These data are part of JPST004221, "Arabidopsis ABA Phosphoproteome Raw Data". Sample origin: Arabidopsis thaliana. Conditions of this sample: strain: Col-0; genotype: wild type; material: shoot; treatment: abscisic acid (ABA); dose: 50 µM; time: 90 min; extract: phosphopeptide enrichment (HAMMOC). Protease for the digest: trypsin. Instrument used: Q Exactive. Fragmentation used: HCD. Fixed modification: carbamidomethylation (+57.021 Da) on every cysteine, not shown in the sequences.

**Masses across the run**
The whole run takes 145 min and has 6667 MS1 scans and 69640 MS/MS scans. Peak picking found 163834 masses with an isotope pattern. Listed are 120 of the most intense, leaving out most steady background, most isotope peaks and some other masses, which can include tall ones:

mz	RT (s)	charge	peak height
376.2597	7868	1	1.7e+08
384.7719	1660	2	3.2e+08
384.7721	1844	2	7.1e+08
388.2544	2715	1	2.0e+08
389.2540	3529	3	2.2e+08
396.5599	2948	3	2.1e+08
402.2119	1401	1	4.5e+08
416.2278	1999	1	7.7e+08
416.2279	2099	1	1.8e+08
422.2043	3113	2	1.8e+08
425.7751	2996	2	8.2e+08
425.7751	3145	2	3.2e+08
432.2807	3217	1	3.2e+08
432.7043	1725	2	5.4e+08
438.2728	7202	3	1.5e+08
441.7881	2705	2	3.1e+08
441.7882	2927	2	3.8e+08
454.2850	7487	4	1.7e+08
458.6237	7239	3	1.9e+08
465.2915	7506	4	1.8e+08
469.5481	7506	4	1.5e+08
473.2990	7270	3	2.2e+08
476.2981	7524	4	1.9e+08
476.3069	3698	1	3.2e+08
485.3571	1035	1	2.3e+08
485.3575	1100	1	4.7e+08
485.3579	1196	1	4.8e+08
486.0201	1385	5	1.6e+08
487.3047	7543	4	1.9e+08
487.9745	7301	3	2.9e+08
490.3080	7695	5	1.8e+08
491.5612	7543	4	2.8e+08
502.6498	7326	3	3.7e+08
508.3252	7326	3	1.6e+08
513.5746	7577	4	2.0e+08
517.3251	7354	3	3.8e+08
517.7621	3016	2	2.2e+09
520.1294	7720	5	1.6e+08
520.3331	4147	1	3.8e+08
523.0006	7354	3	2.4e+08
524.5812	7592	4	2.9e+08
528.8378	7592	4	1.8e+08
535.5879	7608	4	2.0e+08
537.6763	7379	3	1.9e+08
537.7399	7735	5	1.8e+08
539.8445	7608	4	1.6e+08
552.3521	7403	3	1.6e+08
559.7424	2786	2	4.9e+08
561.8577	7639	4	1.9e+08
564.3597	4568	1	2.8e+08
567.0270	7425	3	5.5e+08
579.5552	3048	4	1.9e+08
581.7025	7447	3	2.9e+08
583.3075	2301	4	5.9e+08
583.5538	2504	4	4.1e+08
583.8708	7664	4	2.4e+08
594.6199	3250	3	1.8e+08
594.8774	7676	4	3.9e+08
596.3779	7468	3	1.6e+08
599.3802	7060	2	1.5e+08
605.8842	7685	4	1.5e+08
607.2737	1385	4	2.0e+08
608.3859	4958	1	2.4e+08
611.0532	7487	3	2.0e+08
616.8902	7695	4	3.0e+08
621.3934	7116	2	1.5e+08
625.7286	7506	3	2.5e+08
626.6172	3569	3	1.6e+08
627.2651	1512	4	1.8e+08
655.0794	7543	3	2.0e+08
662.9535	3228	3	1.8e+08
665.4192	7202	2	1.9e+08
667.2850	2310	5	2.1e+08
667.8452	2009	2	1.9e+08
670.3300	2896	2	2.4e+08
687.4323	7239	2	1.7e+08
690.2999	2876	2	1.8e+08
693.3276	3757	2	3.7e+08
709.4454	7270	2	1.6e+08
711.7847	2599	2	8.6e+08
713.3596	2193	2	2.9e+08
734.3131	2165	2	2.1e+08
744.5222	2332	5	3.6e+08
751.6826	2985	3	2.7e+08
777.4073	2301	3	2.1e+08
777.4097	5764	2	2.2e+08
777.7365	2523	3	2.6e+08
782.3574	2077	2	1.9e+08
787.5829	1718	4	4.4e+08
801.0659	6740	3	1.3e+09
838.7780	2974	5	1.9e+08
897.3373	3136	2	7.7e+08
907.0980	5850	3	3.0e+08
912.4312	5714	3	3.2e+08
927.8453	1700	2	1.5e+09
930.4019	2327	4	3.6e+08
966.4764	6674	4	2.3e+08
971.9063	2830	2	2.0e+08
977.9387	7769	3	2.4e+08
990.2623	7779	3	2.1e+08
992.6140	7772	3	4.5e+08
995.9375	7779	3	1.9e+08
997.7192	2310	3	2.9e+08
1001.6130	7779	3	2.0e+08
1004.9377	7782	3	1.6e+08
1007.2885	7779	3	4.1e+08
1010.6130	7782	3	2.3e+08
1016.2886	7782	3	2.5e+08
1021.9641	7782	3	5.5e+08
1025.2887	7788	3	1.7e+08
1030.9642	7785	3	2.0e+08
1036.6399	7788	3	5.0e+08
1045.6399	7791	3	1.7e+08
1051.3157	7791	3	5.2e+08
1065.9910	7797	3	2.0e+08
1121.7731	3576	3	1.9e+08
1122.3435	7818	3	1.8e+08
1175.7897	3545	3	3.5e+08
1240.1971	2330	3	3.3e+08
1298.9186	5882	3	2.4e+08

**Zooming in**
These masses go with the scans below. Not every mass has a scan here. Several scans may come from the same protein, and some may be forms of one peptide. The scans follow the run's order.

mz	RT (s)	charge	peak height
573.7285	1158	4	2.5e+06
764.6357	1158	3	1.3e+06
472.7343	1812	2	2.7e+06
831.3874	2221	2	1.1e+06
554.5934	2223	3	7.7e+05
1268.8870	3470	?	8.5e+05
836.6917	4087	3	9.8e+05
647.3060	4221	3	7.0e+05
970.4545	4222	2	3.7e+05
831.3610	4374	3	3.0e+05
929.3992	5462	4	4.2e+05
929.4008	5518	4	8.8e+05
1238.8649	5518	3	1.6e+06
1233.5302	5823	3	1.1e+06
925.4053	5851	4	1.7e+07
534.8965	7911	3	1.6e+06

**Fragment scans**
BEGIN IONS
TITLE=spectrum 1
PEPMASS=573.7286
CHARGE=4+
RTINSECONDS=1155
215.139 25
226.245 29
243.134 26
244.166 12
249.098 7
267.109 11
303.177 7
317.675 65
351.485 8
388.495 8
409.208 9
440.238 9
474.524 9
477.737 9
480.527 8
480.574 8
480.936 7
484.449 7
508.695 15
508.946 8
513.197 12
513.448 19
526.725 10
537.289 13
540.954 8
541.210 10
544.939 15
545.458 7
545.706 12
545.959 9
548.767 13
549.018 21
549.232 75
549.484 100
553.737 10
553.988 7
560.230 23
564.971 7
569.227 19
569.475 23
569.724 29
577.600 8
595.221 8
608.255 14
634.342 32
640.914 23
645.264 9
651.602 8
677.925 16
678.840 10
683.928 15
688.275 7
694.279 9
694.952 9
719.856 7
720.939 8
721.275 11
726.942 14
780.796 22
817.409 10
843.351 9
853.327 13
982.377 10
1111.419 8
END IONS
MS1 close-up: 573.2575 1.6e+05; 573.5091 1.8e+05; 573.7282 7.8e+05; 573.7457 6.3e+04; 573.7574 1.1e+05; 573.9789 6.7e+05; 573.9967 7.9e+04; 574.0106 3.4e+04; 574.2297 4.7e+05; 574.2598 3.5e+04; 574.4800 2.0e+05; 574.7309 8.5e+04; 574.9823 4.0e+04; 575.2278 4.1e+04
Rank 1: LEEHNDDEEEHNS[+79.9663]PPHQR
Certainty: 0.99
Protein: Mitogen-activated protein kinase 17 (MPK17, Q84M93)
Assigned peaks: 215.139 (a(2)) | 243.134 (b(2)) | 249.098 (internal EH-H2O) | 267.109 (internal EH) | 303.177 (y(2)) | 317.675 (y(5)++) | 351.485 (y(8)+++) | 409.208 (y(7)-H3PO4++) | 440.238 (y(3)) | 477.737 (y(8)-H3PO4++) | 480.527 (y(11)+++) | 480.936 (y(15)++++) | 513.197 (y(16)++++) | 513.448 (y(16)++++ isotope) | 526.725 (y(8)++) | 537.289 (y(4)) | 545.458 (y(17)++++) | 545.706 (y(17)++++ isotope) | 545.959 (y(17)++++ 2nd isotope) | 549.232 (prec-H3PO4++++) | 549.484 (prec-H3PO4++++ isotope) | 569.227 (prec-H2O++++) | 569.475 (prec-NH3++++) | 569.724 (prec-NH3++++ isotope) | 595.221 (y(14)+++) | 634.342 (y(5)) | 640.914 (y(15)+++) | 683.928 (y(16)+++) | 721.275 (b(6)-NH3) | 726.942 (y(17)+++) | 780.796 (b(13)-H3PO4++) | 817.409 (y(7)-H3PO4) | 843.351 (y(14)-H3PO4++) | 853.327 (b(7)) | 982.377 (b(8)) | 1111.419 (b(9))

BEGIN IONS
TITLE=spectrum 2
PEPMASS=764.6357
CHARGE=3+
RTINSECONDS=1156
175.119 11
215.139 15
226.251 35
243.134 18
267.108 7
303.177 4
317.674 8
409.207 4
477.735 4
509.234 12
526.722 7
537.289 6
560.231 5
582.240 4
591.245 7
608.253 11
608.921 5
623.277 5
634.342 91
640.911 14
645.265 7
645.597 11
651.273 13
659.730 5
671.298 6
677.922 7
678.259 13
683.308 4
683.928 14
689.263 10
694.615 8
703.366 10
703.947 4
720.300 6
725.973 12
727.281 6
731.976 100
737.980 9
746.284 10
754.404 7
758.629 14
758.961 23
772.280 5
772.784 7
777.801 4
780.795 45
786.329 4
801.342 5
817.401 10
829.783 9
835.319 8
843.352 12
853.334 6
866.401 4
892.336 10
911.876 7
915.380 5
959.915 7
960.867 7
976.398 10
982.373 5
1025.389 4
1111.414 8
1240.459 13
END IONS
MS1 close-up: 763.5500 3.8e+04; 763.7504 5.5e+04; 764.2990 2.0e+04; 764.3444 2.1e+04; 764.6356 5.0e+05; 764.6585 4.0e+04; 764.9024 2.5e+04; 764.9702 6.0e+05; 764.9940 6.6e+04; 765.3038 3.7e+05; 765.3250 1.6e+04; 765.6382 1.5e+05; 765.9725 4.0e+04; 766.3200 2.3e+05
Same neutral mass as scan 1, in a different charge state and at about the same time. The peaks in common include that scan's b(9), y(2), y(4), y(5), y(5)++, y(8)++, y(15)+++ and y(16)+++.
Rank 1: LEEHNDDEEEHNS[+79.9663]PPHQR
Certainty: 0.99
Protein: Mitogen-activated protein kinase 17 (MPK17, Q84M93)
Assigned peaks: 175.119 (y(1)) | 215.139 (a(2)) | 243.134 (b(2)) | 267.108 (internal EH) | 303.177 (y(2)) | 317.674 (y(5)++) | 409.207 (y(7)-H3PO4++) | 477.735 (y(8)-H3PO4++) | 509.234 (b(4)) | 526.722 (y(8)++) | 537.289 (y(4)) | 582.240 (y(9)-H2O++) | 591.245 (y(9)++) | 623.277 (b(5)) | 634.342 (y(5)) | 640.911 (y(15)+++) | 671.298 (y(11)-H3PO4++) | 683.928 (y(16)+++) | 689.263 (b(11)++) | 703.366 (y(6)-H3PO4) | 731.976 (prec-H3PO4+++) | 746.284 (b(12)++) | 758.629 (prec-H2O+++) | 758.961 (prec-NH3+++) | 777.801 (y(12)++) | 780.795 (b(13)-H3PO4++) | 786.329 (y(13)-H3PO4++) | 801.342 (y(6)) | 817.401 (y(7)-H3PO4) | 829.783 (b(13)++) | 835.319 (y(13)++) | 843.352 (y(14)-H3PO4++) | 853.334 (b(7)) | 892.336 (y(14)++) | 911.876 (y(15)-H3PO4++) | 915.380 (y(7)) | 960.867 (y(15)++) | 976.398 (y(16)-H3PO4++) | 982.373 (b(8)) | 1025.389 (y(16)++) | 1111.414 (b(9)) | 1240.459 (b(10))

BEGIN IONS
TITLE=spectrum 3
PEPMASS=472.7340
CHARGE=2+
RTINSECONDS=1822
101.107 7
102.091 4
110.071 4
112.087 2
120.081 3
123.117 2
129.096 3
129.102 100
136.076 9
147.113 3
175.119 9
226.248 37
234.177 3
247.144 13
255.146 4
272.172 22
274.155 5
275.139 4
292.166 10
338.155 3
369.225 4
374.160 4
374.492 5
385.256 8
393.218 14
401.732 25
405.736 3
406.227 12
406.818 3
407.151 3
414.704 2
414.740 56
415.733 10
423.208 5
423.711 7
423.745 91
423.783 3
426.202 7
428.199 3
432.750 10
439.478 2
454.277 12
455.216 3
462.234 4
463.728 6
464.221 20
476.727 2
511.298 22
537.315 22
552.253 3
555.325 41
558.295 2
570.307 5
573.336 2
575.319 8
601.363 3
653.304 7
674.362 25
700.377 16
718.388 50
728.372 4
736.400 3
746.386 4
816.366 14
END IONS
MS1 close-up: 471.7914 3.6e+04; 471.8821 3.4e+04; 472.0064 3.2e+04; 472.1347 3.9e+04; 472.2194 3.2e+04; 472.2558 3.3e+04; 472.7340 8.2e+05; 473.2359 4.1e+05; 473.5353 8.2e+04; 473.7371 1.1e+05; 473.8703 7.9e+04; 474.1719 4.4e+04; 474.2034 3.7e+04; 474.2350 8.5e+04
Rank 1: KYTS[+79.9663]LPR
Certainty: 0.99
Protein: Mitogen-activated protein kinase 17 (MPK17, Q84M93)
Assigned peaks: 101.107 (a(1)) | 112.087 (imm R-NH3) | 136.076 (imm Y) | 175.119 (y(1)) | 255.146 (y(2)-NH3) | 272.172 (y(2)) | 274.155 (b(2)-H2O) | 275.139 (b(2)-NH3) | 292.166 (b(2)) | 385.256 (y(3)) | 423.745 (prec-H3PO4++) | 454.277 (y(4)-H3PO4) | 462.234 (b(4)-H3PO4) | 463.728 (prec-H2O++) | 464.221 (prec-NH3++) | 552.253 (y(4)) | 555.325 (y(5)-H3PO4) | 575.319 (b(5)-H3PO4) | 653.304 (y(5)) | 718.388 (y(6)-H3PO4) | 816.366 (y(6))

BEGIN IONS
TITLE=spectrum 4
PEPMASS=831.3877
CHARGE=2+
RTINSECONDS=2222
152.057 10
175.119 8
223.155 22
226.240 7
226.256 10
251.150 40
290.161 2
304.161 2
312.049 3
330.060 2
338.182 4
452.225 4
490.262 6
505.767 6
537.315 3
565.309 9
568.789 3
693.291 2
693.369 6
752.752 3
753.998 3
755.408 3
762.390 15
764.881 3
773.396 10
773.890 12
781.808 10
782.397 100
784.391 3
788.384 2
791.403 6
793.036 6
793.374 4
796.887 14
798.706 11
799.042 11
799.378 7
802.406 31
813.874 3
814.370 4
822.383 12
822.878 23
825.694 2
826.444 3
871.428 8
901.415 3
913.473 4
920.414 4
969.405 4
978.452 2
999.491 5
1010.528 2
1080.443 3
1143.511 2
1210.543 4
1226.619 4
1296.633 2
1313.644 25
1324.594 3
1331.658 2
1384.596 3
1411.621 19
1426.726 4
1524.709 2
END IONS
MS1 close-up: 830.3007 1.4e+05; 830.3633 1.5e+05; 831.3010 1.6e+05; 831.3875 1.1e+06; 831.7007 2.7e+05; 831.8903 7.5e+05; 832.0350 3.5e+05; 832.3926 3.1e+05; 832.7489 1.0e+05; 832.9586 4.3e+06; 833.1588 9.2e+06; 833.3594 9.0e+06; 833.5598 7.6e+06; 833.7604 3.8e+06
Rank 1: HLSNLQS[+79.9663]PSQSVER
Certainty: 0.99
Protein: Nucleoporin-like protein (At5g20200, F4K465)
Assigned peaks: 175.119 (y(1)) | 223.155 (a(2)) | 251.150 (b(2)) | 304.161 (y(2)) | 338.182 (b(3)) | 452.225 (b(4)) | 490.262 (y(4)) | 537.315 (a(5)) | 565.309 (b(5)) | 693.369 (b(6)) | 762.390 (b(7)-H3PO4) | 782.397 (prec-H3PO4++) | 784.391 (y(7)-H2O) | 802.406 (y(7)) | 822.383 (prec-H2O++) | 822.878 (prec-NH3++) | 871.428 (y(8)-H3PO4) | 969.405 (y(8)) | 999.491 (y(9)-H3PO4) | 1080.443 (y(9)-NH3) | 1210.543 (y(10)) | 1226.619 (y(11)-H3PO4) | 1313.644 (y(12)-H3PO4) | 1324.594 (y(11)) | 1411.621 (y(12)) | 1426.726 (y(13)-H3PO4) | 1524.709 (y(13))

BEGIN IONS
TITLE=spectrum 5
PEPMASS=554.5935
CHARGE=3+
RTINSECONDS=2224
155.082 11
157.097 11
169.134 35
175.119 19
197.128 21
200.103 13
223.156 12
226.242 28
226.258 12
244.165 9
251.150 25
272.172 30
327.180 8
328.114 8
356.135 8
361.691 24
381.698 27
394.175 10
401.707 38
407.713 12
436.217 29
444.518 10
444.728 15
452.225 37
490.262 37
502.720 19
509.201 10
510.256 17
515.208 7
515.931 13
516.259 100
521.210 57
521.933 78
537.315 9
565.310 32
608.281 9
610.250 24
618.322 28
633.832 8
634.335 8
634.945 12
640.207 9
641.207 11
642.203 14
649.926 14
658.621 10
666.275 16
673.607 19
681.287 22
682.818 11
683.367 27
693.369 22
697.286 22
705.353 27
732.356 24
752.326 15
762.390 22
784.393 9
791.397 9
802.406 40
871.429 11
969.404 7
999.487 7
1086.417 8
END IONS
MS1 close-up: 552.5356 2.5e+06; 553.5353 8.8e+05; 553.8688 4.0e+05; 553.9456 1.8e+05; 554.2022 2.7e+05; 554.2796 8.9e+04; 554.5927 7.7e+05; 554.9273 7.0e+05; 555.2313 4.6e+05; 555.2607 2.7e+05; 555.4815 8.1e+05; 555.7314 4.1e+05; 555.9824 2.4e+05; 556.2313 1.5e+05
The same neutral mass as scan 4, at another charge and at about the same time. Recurring here: scan 4's b(2), b(4), b(5), b(6), y(1), y(4), y(7) and y(8).
Rank 1: HLSNLQS[+79.9663]PSQSVER
Certainty: 0.99
Protein: Nucleoporin-like protein (At5g20200, F4K465)
Assigned peaks: 175.119 (y(1)) | 223.156 (a(2)) | 251.150 (b(2)) | 381.698 (b(7)-H3PO4++) | 401.707 (y(7)++) | 436.217 (y(8)-H3PO4++) | 452.225 (b(4)) | 490.262 (y(4)) | 521.933 (prec-H3PO4+++) | 537.315 (a(5)) | 565.310 (b(5)) | 618.322 (y(5)) | 693.369 (b(6)) | 705.353 (y(6)) | 762.390 (b(7)-H3PO4) | 784.393 (y(7)-H2O) | 802.406 (y(7)) | 871.429 (y(8)-H3PO4) | 969.404 (y(8)) | 999.487 (y(9)-H3PO4)

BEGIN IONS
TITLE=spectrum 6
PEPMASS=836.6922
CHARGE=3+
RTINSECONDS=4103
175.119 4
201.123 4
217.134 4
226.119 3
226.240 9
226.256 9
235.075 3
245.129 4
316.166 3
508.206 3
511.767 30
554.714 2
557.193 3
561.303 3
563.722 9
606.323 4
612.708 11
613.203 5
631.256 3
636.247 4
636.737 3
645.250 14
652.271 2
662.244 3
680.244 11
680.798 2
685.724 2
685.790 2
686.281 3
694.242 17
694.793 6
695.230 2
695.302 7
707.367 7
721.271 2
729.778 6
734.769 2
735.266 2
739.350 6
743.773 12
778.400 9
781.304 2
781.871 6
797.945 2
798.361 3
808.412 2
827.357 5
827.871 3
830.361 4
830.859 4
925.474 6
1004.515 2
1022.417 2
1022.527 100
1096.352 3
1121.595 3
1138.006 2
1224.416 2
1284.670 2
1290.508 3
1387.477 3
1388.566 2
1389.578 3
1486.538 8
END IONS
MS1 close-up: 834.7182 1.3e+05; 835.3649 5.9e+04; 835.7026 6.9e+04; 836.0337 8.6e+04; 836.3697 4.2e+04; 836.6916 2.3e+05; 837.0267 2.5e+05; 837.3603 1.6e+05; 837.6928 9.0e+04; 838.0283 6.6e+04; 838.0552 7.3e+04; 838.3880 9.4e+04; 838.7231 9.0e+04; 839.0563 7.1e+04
Rank 1: SM[+15.9949]GGGS[+79.9663]SHGGGQQYVPFATSSGSLR
Certainty: 0.40
Competing matches: SM[+15.9949]GGGSS[+79.9663]HGGGQQYVPFATSSGSLR (prob. 0.40); S[+79.9663]M[+15.9949]GGGSSHGGGQQYVPFATSSGSLR (prob. 0.05)
Same sequence; the site is what is uncertain.
Protein: Phospholipase D gamma 1 (PLDGAMMA1, Q9T053)
Assigned peaks under the best match: 175.119 (y(1)) | 201.123 (internal SL) | 217.134 (internal PF-CO) | 235.075 (b(2)) | 245.129 (internal PF) | 316.166 (internal PFA) | 511.767 (y(10)++) | 561.303 (y(11)++) | 563.722 (b(13)-H3PO4++) | 606.323 (y(6)) | 612.708 (b(13)++) | 645.250 (b(14)-H3PO4++) | 685.724 (b(14)-NH3++) | 694.242 (b(14)++) | 694.793 (b(15)-H3PO4++) | 707.367 (y(7)) | 734.769 (b(15)-H2O++) | 735.266 (b(15)-NH3++) | 743.773 (b(15)++) | 778.400 (y(8)) | 925.474 (y(9)) | 1004.515 (y(10)-H2O) | 1022.527 (y(10)) | 1096.352 (b(12)) | 1121.595 (y(11)) | 1224.416 (b(13)) | 1284.670 (y(12)) | 1387.477 (b(14)) | 1388.566 (b(15)-H3PO4) | 1389.578 (b(15)-H3PO4 isotope) | 1486.538 (b(15))

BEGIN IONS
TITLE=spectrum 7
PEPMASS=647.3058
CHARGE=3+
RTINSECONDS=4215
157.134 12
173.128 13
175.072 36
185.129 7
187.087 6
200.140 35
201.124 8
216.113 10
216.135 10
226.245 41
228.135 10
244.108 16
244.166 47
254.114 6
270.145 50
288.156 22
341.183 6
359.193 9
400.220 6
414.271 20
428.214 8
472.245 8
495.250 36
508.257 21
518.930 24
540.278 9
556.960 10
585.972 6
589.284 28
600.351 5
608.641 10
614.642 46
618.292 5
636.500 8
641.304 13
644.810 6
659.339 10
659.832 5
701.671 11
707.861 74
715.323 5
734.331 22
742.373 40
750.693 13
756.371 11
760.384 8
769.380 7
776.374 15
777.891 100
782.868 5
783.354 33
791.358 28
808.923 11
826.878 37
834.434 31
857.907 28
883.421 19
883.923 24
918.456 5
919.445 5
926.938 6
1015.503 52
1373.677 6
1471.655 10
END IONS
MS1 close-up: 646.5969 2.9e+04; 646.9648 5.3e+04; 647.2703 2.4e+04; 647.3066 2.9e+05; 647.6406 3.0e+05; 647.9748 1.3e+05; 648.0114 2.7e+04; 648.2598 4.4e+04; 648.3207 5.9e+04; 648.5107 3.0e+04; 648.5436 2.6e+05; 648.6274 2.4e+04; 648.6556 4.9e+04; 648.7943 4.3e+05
Rank 1: SSLAS[+79.9663]PSSKPSACWPGIK
Certainty: 0.98
Protein: Nucleoporin-like protein (At5g20200, F4K465)
Assigned peaks: 157.134 (internal LA-CO) | 173.128 (internal SL-CO) | 175.072 (b(2)) | 185.129 (internal LA) | 201.124 (internal SL) | 216.135 (internal SK) | 270.145 (b(3)-H2O) | 288.156 (b(3)) | 341.183 (b(4)-H2O) | 359.193 (b(4)) | 400.220 (internal PSSK) | 414.271 (y(4)) | 428.214 (b(5)-H3PO4) | 508.257 (y(9)++) | 589.284 (y(16)+++) | 600.351 (y(5)) | 614.642 (prec-H3PO4+++) | 618.292 (y(17)+++) | 641.304 (prec-H2O+++) | 659.339 (y(12)++) | 707.861 (y(13)++) | 742.373 (y(14)-H3PO4++) | 760.384 (y(6)) | 777.891 (y(15)-H3PO4++) | 791.358 (y(14)++) | 826.878 (y(15)++) | 834.434 (y(16)-H3PO4++) | 883.421 (y(16)++) | 883.923 (y(16)++ isotope) | 918.456 (y(8)) | 926.938 (y(17)++) | 1015.503 (y(9))

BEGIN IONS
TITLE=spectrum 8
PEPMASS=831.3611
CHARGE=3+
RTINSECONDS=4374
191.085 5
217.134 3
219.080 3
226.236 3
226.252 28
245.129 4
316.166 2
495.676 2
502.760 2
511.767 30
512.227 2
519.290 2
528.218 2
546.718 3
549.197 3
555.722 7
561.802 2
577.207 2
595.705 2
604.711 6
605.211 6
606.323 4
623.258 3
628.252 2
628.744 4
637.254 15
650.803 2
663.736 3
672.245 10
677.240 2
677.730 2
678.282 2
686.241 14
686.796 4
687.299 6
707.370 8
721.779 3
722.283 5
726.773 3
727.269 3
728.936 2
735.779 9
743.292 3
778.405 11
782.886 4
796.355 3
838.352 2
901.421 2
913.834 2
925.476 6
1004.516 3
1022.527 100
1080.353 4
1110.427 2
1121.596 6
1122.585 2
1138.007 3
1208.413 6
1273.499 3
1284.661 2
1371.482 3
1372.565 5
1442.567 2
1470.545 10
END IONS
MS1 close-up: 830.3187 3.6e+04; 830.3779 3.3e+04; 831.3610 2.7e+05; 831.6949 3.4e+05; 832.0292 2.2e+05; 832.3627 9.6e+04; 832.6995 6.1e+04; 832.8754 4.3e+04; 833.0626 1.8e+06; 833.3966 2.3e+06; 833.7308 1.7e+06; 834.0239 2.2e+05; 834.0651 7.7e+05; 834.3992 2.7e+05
Rank 1: SMGGGS[+79.9663]SHGGGQQYVPFATSSGSLR
Certainty: 0.40
Competing matches: SMGGGSS[+79.9663]HGGGQQYVPFATSSGSLR (prob. 0.40); S[+79.9663]MGGGSSHGGGQQYVPFATSSGSLR (prob. 0.05)
Same sequence; the site is what is uncertain.
Protein: Phospholipase D gamma 1 (PLDGAMMA1, Q9T053)
Assigned peaks under the best match: 191.085 (a(2)) | 217.134 (internal PF-CO) | 219.080 (b(2)) | 245.129 (internal PF) | 316.166 (internal PFA) | 502.760 (y(10)-H2O++) | 511.767 (y(10)++) | 519.290 (y(5)) | 555.722 (b(13)-H3PO4++) | 595.705 (b(13)-H2O++) | 604.711 (b(13)++) | 605.211 (b(13)++ isotope) | 606.323 (y(6)) | 637.254 (b(14)-H3PO4++) | 677.240 (b(14)-H2O++) | 677.730 (b(14)-NH3++) | 686.241 (b(14)++) | 686.796 (b(15)-H3PO4++) | 687.299 (b(15)-H3PO4++ isotope) | 707.370 (y(7)) | 726.773 (b(15)-H2O++) | 727.269 (b(15)-NH3++) | 735.779 (b(15)++) | 778.405 (y(8)) | 925.476 (y(9)) | 1004.516 (y(10)-H2O) | 1022.527 (y(10)) | 1080.353 (b(12)) | 1110.427 (b(13)-H3PO4) | 1121.596 (y(11)) | 1208.413 (b(13)) | 1273.499 (b(14)-H3PO4) | 1284.661 (y(12)) | 1371.482 (b(14)) | 1372.565 (b(15)-H3PO4) | 1470.545 (b(15))

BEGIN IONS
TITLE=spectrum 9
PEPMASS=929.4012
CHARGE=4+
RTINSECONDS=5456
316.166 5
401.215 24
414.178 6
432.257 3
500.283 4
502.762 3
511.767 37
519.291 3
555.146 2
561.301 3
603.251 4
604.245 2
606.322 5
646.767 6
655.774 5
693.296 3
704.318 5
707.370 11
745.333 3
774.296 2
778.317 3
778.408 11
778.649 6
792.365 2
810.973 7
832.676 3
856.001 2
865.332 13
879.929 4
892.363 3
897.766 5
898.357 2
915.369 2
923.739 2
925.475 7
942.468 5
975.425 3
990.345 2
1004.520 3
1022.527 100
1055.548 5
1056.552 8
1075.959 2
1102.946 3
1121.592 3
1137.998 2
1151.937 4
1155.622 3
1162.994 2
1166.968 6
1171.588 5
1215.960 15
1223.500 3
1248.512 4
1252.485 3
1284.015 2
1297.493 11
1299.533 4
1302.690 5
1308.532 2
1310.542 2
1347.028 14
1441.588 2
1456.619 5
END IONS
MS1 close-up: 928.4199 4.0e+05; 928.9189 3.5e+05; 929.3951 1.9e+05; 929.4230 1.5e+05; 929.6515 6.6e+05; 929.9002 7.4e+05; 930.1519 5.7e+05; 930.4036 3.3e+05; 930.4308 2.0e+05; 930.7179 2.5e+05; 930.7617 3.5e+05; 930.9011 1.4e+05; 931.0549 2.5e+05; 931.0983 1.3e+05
Rank 1: [+42.0106]-AYHPAYTETM[+15.9949]SMGGGSS[+79.9663]HGGGQQYVPFATSSGSLR
Certainty: 0.50
Competing matches: [+42.0106]-AYHPAYTETM[+15.9949]SMGGGS[+79.9663]SHGGGQQYVPFATSSGSLR (prob. 0.45)
Same sequence; the site is what is uncertain.
Protein: Phospholipase D gamma 1 (PLDGAMMA1, Q9T053)
Assigned peaks under the best match: 316.166 (internal PFA) | 414.178 (b(3)) | 432.257 (y(4)) | 502.762 (y(10)-H2O++) | 511.767 (y(10)++) | 519.291 (y(5)) | 561.301 (y(11)++) | 603.251 (b(10)-H2O++) | 606.322 (y(6)) | 646.767 (b(11)-H2O++) | 655.774 (b(11)++) | 707.370 (y(7)) | 745.333 (b(6)) | 778.317 (b(14)++) | 778.408 (y(8)) | 810.973 (b(23)+++) | 865.332 (b(24)+++) | 898.357 (b(25)+++) | 925.475 (y(9)) | 975.425 (b(8)) | 1004.520 (y(10)-H2O) | 1022.527 (y(10)) | 1102.946 (b(22)-H3PO4++) | 1121.592 (y(11)) | 1151.937 (b(22)++) | 1166.968 (b(23)-H3PO4++) | 1215.960 (b(23)++) | 1223.500 (b(10)) | 1248.512 (b(24)-H3PO4++) | 1297.493 (b(24)++) | 1310.542 (b(11)) | 1347.028 (b(25)++) | 1441.588 (b(12))

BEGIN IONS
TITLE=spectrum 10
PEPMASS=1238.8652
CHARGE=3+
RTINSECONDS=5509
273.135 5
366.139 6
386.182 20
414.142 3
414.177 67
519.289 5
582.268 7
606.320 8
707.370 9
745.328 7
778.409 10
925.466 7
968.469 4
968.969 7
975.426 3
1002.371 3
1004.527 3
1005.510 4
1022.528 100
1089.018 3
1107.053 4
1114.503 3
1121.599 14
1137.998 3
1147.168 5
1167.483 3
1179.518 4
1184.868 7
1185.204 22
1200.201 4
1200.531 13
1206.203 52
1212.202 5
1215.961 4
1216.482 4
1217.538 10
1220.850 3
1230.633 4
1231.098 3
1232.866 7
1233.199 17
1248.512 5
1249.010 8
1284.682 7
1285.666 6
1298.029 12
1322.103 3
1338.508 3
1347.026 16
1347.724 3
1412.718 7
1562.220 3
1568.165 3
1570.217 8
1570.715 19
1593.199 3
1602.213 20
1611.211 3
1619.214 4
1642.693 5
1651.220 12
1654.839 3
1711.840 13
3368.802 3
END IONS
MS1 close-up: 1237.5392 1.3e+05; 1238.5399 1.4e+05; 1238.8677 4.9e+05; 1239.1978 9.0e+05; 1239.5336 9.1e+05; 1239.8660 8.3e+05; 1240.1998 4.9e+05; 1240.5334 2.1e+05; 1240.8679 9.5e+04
Rank 1: [+42.0106]-AYHPAYTETMS[+79.9663]M[+15.9949]GGGSSHGGGQQYVPFATSSGSLR
Certainty: 0.30
Competing matches: [+42.0106]-AYHPAYTETM[+15.9949]SMGGGS[+79.9663]SHGGGQQYVPFATSSGSLR (prob. 0.25); [+42.0106]-AYHPAYTETMSM[+15.9949]GGGS[+79.9663]SHGGGQQYVPFATSSGSLR (prob. 0.20); [+42.0106]-AYHPAYTET[+79.9663]MSM[+15.9949]GGGSSHGGGQQYVPFATSSGSLR (prob. 0.15)
Same sequence; the site is what is uncertain.
Protein: Phospholipase D gamma 1 (PLDGAMMA1, Q9T053)
Assigned peaks under the best match: 386.182 (a(3)) | 414.177 (b(3)) | 519.289 (y(5)) | 582.268 (b(5)) | 606.320 (y(6)) | 707.370 (y(7)) | 745.328 (b(6)) | 778.409 (y(8)) | 925.466 (y(9)) | 968.469 (y(19)++) | 968.969 (y(19)++ isotope) | 975.426 (b(8)) | 1002.371 (b(18)++) | 1004.527 (y(10)-H2O) | 1005.510 (y(10)-NH3) | 1022.528 (y(10)) | 1089.018 (y(23)-NH3++) | 1121.599 (y(11)) | 1206.203 (prec-H3PO4+++) | 1215.961 (b(23)++) | 1232.866 (prec-H2O+++) | 1233.199 (prec-NH3+++) | 1248.512 (b(24)-H3PO4++) | 1249.010 (b(24)-H3PO4++ isotope) | 1298.029 (b(25)-H3PO4++) | 1338.508 (b(25)-NH3++) | 1347.026 (b(25)++) | 1412.718 (y(13)) | 1602.213 (y(32)-H3PO4++) | 1619.214 (y(32)-CH4SO++) | 1642.693 (y(32)-NH3++) | 1651.220 (y(32)++) | 1654.839 (y(16)) | 1711.840 (y(17))

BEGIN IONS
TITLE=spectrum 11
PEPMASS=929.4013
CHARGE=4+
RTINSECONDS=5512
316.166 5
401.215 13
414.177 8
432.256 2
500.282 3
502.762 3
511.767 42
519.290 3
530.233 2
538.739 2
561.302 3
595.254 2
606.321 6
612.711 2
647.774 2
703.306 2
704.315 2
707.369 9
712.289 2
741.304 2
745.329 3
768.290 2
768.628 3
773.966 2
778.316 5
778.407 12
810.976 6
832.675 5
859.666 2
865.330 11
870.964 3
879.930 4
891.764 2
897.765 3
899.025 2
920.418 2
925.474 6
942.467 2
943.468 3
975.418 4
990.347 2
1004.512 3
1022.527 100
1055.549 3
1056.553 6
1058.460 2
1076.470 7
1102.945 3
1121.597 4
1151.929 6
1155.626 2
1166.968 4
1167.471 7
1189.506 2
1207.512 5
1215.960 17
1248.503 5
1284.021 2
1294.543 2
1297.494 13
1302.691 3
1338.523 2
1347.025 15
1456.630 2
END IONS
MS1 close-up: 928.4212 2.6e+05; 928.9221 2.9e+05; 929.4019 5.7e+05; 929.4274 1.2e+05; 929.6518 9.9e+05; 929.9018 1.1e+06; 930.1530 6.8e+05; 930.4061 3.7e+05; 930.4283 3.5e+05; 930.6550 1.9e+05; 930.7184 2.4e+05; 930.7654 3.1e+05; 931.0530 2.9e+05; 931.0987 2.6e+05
Rank 1: [+42.0106]-AYHPAYTETMSM[+15.9949]GGGSS[+79.9663]HGGGQQYVPFATSSGSLR
Certainty: 0.55
Competing matches: [+42.0106]-AYHPAYTETMSM[+15.9949]GGGS[+79.9663]SHGGGQQYVPFATSSGSLR (prob. 0.45)
Same sequence; the site is what is uncertain.
Protein: Phospholipase D gamma 1 (PLDGAMMA1, Q9T053)
Assigned peaks under the best match: 316.166 (internal PFA) | 414.177 (b(3)) | 432.256 (y(4)) | 502.762 (y(10)-H2O++) | 511.767 (y(10)++) | 519.290 (y(5)) | 538.739 (b(9)++) | 561.302 (y(11)++) | 595.254 (b(10)-H2O++) | 606.321 (y(6)) | 647.774 (b(11)++) | 707.369 (y(7)) | 712.289 (b(12)-H2O++) | 745.329 (b(6)) | 768.290 (b(22)+++) | 768.628 (b(22)+++ isotope) | 778.316 (b(14)++) | 778.407 (y(8)) | 810.976 (b(23)+++) | 865.330 (b(24)+++) | 925.474 (y(9)) | 975.418 (b(8)) | 1004.512 (y(10)-H2O) | 1022.527 (y(10)) | 1058.460 (b(9)-H2O) | 1076.470 (b(9)) | 1102.945 (b(22)-H3PO4++) | 1121.597 (y(11)) | 1151.929 (b(22)++) | 1166.968 (b(23)-H3PO4++) | 1167.471 (b(23)-H3PO4++ isotope) | 1189.506 (b(10)-H2O) | 1207.512 (b(10)) | 1215.960 (b(23)++) | 1248.503 (b(24)-H3PO4++) | 1294.543 (b(11)) | 1297.494 (b(24)++) | 1338.523 (b(25)-NH3++) | 1347.025 (b(25)++)

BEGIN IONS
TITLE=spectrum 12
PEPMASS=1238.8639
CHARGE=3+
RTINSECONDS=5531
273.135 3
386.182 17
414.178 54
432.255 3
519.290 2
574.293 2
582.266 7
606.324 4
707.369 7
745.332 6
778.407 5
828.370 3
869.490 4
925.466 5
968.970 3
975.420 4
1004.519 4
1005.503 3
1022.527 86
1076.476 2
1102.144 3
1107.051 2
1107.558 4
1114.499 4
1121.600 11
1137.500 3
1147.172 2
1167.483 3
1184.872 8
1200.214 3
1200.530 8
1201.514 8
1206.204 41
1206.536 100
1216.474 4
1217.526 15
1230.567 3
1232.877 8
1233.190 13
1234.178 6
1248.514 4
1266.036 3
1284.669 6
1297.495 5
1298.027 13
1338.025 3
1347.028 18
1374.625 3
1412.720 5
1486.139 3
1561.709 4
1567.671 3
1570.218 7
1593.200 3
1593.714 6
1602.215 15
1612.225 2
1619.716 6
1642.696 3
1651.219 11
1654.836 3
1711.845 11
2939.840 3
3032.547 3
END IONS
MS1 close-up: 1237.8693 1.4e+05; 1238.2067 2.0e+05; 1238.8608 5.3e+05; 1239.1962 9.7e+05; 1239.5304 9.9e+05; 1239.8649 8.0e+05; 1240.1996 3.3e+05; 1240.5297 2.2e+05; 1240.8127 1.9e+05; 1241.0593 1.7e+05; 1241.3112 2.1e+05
Rank 1: [+42.0106]-AYHPAYTETM[+15.9949]SMGGGS[+79.9663]SHGGGQQYVPFATSSGSLR
Certainty: 0.30
Competing matches: [+42.0106]-AYHPAYTETM[+15.9949]SMGGGSS[+79.9663]HGGGQQYVPFATSSGSLR (prob. 0.30); [+42.0106]-AYHPAYTETMSM[+15.9949]GGGS[+79.9663]SHGGGQQYVPFATSSGSLR (prob. 0.25); [+42.0106]-AYHPAYTETM[+15.9949]S[+79.9663]MGGGSSHGGGQQYVPFATSSGSLR (prob. 0.05)
Same sequence; the site is what is uncertain.
Protein: Phospholipase D gamma 1 (PLDGAMMA1, Q9T053)
Assigned peaks under the best match: 386.182 (a(3)) | 414.178 (b(3)) | 432.255 (y(4)) | 519.290 (y(5)) | 582.266 (b(5)) | 606.324 (y(6)) | 707.369 (y(7)) | 745.332 (b(6)) | 778.407 (y(8)) | 828.370 (b(7)-H2O) | 925.466 (y(9)) | 975.420 (b(8)) | 1004.519 (y(10)-H2O) | 1005.503 (y(10)-NH3) | 1022.527 (y(10)) | 1076.476 (b(9)) | 1121.600 (y(11)) | 1137.500 (y(23)++) | 1206.204 (prec-H3PO4+++) | 1206.536 (prec-H3PO4+++ isotope) | 1217.526 (prec-CH4SO+++) | 1233.190 (prec-NH3+++) | 1248.514 (b(24)-H3PO4++) | 1284.669 (y(12)) | 1297.495 (b(24)++) | 1298.027 (b(25)-H3PO4++) | 1338.025 (b(25)-H2O++) | 1347.028 (b(25)++) | 1412.720 (y(13)) | 1602.215 (y(32)-H3PO4++) | 1642.696 (y(32)-NH3++) | 1651.219 (y(32)++) | 1654.836 (y(16)) | 1711.845 (y(17))

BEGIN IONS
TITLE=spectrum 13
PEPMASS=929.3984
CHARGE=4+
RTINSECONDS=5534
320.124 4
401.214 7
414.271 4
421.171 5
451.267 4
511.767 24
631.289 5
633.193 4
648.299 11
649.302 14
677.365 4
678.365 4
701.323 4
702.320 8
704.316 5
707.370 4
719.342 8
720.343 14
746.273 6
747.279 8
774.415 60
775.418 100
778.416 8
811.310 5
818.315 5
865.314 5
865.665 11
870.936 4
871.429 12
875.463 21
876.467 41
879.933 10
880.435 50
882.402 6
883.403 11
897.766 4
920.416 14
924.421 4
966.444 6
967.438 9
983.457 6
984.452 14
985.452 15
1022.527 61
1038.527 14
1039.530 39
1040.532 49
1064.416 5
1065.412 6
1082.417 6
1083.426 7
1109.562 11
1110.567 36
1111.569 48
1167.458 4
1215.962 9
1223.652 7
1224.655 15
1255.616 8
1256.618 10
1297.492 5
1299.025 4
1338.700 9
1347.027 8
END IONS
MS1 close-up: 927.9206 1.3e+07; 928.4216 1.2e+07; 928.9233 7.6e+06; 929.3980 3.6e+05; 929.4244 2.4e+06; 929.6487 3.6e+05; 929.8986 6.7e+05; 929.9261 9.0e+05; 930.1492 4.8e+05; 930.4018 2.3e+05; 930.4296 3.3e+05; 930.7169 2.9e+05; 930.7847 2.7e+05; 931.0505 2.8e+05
Rank 1: [+42.0106]-AYHPAY[+79.9663]TETM[+15.9949]SMGGGSSHGGGQQYVPFATSSGSLR
Certainty: 0.50
Competing matches: [+42.0106]-AY[+79.9663]HPAYTETM[+15.9949]SMGGGSSHGGGQQYVPFATSSGSLR (prob. 0.05)
Same sequence; the site is what is uncertain.
Protein: Phospholipase D gamma 1 (PLDGAMMA1, Q9T053), if the peptide is right
Assigned peaks under the best match: 511.767 (y(10)++) | 707.370 (y(7)) | 1022.527 (y(10)) | 1215.962 (b(23)++) | 1297.492 (b(24)++) | 1347.027 (b(25)++)

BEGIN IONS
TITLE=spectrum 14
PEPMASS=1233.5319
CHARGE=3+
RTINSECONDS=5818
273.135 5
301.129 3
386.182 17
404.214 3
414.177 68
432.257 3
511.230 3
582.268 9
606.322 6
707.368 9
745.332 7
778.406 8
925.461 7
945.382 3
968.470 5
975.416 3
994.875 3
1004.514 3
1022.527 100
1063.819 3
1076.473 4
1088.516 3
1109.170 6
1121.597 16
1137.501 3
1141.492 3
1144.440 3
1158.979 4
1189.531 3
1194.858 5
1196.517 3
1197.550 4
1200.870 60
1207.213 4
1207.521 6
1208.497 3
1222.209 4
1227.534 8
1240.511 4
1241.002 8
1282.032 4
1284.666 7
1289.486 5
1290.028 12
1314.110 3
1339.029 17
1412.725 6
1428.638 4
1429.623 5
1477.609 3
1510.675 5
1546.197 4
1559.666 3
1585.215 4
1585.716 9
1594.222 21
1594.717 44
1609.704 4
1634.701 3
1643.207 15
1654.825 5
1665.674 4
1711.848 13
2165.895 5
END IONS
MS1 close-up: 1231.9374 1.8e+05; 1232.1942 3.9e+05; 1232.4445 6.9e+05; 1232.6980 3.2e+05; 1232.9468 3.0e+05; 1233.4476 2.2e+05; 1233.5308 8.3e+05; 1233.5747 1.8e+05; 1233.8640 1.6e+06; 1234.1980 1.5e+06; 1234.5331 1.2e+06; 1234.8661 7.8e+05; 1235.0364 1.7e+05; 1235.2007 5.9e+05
Rank 1: [+42.0106]-AYHPAYTETMSMGGGS[+79.9663]SHGGGQQYVPFATSSGSLR
Certainty: 0.90
Protein: Phospholipase D gamma 1 (PLDGAMMA1, Q9T053)
Assigned peaks: 273.135 (internal YH-CO) | 301.129 (internal YH) | 386.182 (a(3)) | 414.177 (b(3)) | 432.257 (y(4)) | 511.230 (b(4)) | 582.268 (b(5)) | 606.322 (y(6)) | 707.368 (y(7)) | 745.332 (b(6)) | 778.406 (y(8)) | 945.382 (b(18)-H3PO4++) | 968.470 (y(19)++) | 975.416 (b(8)) | 1004.514 (y(10)-H2O) | 1022.527 (y(10)) | 1076.473 (b(9)) | 1088.516 (y(23)-H3PO4++) | 1121.597 (y(11)) | 1137.501 (y(23)++) | 1141.492 (y(33)+++) | 1158.979 (b(23)-H3PO4++) | 1197.550 (y(25)-H3PO4++) | 1200.870 (prec-H3PO4+++) | 1207.521 (b(10)) | 1227.534 (prec-H2O+++) | 1240.511 (b(24)-H3PO4++) | 1241.002 (b(24)-H3PO4++ isotope) | 1284.666 (y(12)) | 1289.486 (b(24)++) | 1339.029 (b(25)++) | 1412.725 (y(13)) | 1428.638 (y(29)-H3PO4++) | 1594.222 (y(32)-H3PO4++) | 1594.717 (y(32)-H3PO4++ isotope) | 1634.701 (y(32)-NH3++) | 1643.207 (y(32)++) | 1654.825 (y(16)) | 1665.674 (b(16)-H3PO4) | 1711.848 (y(17))

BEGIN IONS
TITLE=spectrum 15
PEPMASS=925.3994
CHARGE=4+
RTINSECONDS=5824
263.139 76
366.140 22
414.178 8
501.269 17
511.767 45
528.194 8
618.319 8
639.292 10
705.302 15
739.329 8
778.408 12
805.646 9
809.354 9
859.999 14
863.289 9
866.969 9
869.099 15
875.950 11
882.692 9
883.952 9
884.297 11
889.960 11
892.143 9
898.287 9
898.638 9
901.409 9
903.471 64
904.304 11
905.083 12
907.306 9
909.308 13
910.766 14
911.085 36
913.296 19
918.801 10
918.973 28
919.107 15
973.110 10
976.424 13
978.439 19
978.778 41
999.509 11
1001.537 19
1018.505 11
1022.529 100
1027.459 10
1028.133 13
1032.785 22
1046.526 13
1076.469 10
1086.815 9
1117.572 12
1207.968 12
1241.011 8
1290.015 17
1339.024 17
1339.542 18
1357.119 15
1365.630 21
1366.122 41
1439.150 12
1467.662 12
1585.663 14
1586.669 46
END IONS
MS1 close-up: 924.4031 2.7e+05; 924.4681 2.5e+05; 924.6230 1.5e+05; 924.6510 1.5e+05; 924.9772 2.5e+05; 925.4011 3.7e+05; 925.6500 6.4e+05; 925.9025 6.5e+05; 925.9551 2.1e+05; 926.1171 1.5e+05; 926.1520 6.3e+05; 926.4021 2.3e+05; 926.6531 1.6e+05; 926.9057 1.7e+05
Rank 1: [+42.0106]-AYHPAY[+79.9663]TETMSMGGGSSHGGGQQYVPFATSSGSLR
Certainty: 0.40
Competing matches: [+42.0106]-AYHPAYTETMSMGGGSSHGGGQQY[+79.9663]VPFATSSGSLR (prob. 0.15)
Same sequence; the site is what is uncertain.
Protein: Phospholipase D gamma 1 (PLDGAMMA1, Q9T053), if the peptide is right
Assigned peaks under the best match: 414.178 (b(3)) | 511.767 (y(10)++) | 528.194 (b(8)++) | 778.408 (y(8)) | 805.646 (b(23)+++) | 859.999 (b(24)+++) | 1022.529 (y(10)) | 1207.968 (b(23)++) | 1339.024 (b(25)++) | 1585.663 (y(31)-H2O++)

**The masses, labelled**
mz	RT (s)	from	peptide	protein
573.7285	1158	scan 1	LEEHNDDEEEHNS[+79.9663]PPHQR	MPK17
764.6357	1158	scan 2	LEEHNDDEEEHNS[+79.9663]PPHQR	MPK17
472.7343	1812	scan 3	KYTS[+79.9663]LPR	MPK17
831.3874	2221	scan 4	HLSNLQS[+79.9663]PSQSVER	Nucleoporin-like protein (F4K465)
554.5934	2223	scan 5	HLSNLQS[+79.9663]PSQSVER	Nucleoporin-like protein (F4K465)
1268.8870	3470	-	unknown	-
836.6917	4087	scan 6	SM[+15.9949]GGGS[+79.9663]SHGGGQQYVPFATSSGSLR (site uncertain)	PLDGAMMA1
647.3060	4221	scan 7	SSLAS[+79.9663]PSSKPSACWPGIK	Nucleoporin-like protein (F4K465)
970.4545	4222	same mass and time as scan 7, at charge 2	SSLAS[+79.9663]PSSKPSACWPGIK	Nucleoporin-like protein (F4K465)
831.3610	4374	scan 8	SMGGGS[+79.9663]SHGGGQQYVPFATSSGSLR (site uncertain)	PLDGAMMA1
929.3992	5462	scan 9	[+42.0106]-AYHPAYTETM[+15.9949]SMGGGSS[+79.9663]HGGGQQYVPFATSSGSLR (site uncertain)	PLDGAMMA1
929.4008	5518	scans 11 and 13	[+42.0106]-AYHPAYTETMSM[+15.9949]GGGSS[+79.9663]HGGGQQYVPFATSSGSLR (site uncertain)	PLDGAMMA1
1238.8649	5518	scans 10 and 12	[+42.0106]-AYHPAYTETM[+15.9949]SMGGGS[+79.9663]SHGGGQQYVPFATSSGSLR (site uncertain)	PLDGAMMA1
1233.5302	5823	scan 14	[+42.0106]-AYHPAYTETMSMGGGS[+79.9663]SHGGGQQYVPFATSSGSLR	PLDGAMMA1
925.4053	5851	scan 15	[+42.0106]-AYHPAY[+79.9663]TETMSMGGGSSHGGGQQYVPFATSSGSLR (only a guess)	PLDGAMMA1, if the peptide is right
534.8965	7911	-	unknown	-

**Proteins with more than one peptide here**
- Scans 1, 2 and 3: 2 peptides of Mitogen-activated protein kinase 17 (MPK17, Q84M93). These scans cover residues 385-409 of its 486 residues.
- Scans 4, 5 and 7: 2 peptides of Nucleoporin-like protein (At5g20200, F4K465). These scans cover residues 294-311 and 360-373 of its 762 residues.
- Scans 6, 8, 9, 10, 11, 12 and 14: 2 peptides of Phospholipase D gamma 1 (PLDGAMMA1, Q9T053). These scans cover residues 2-36 of its 858 residues. Scans 13 and 15 may belong here too.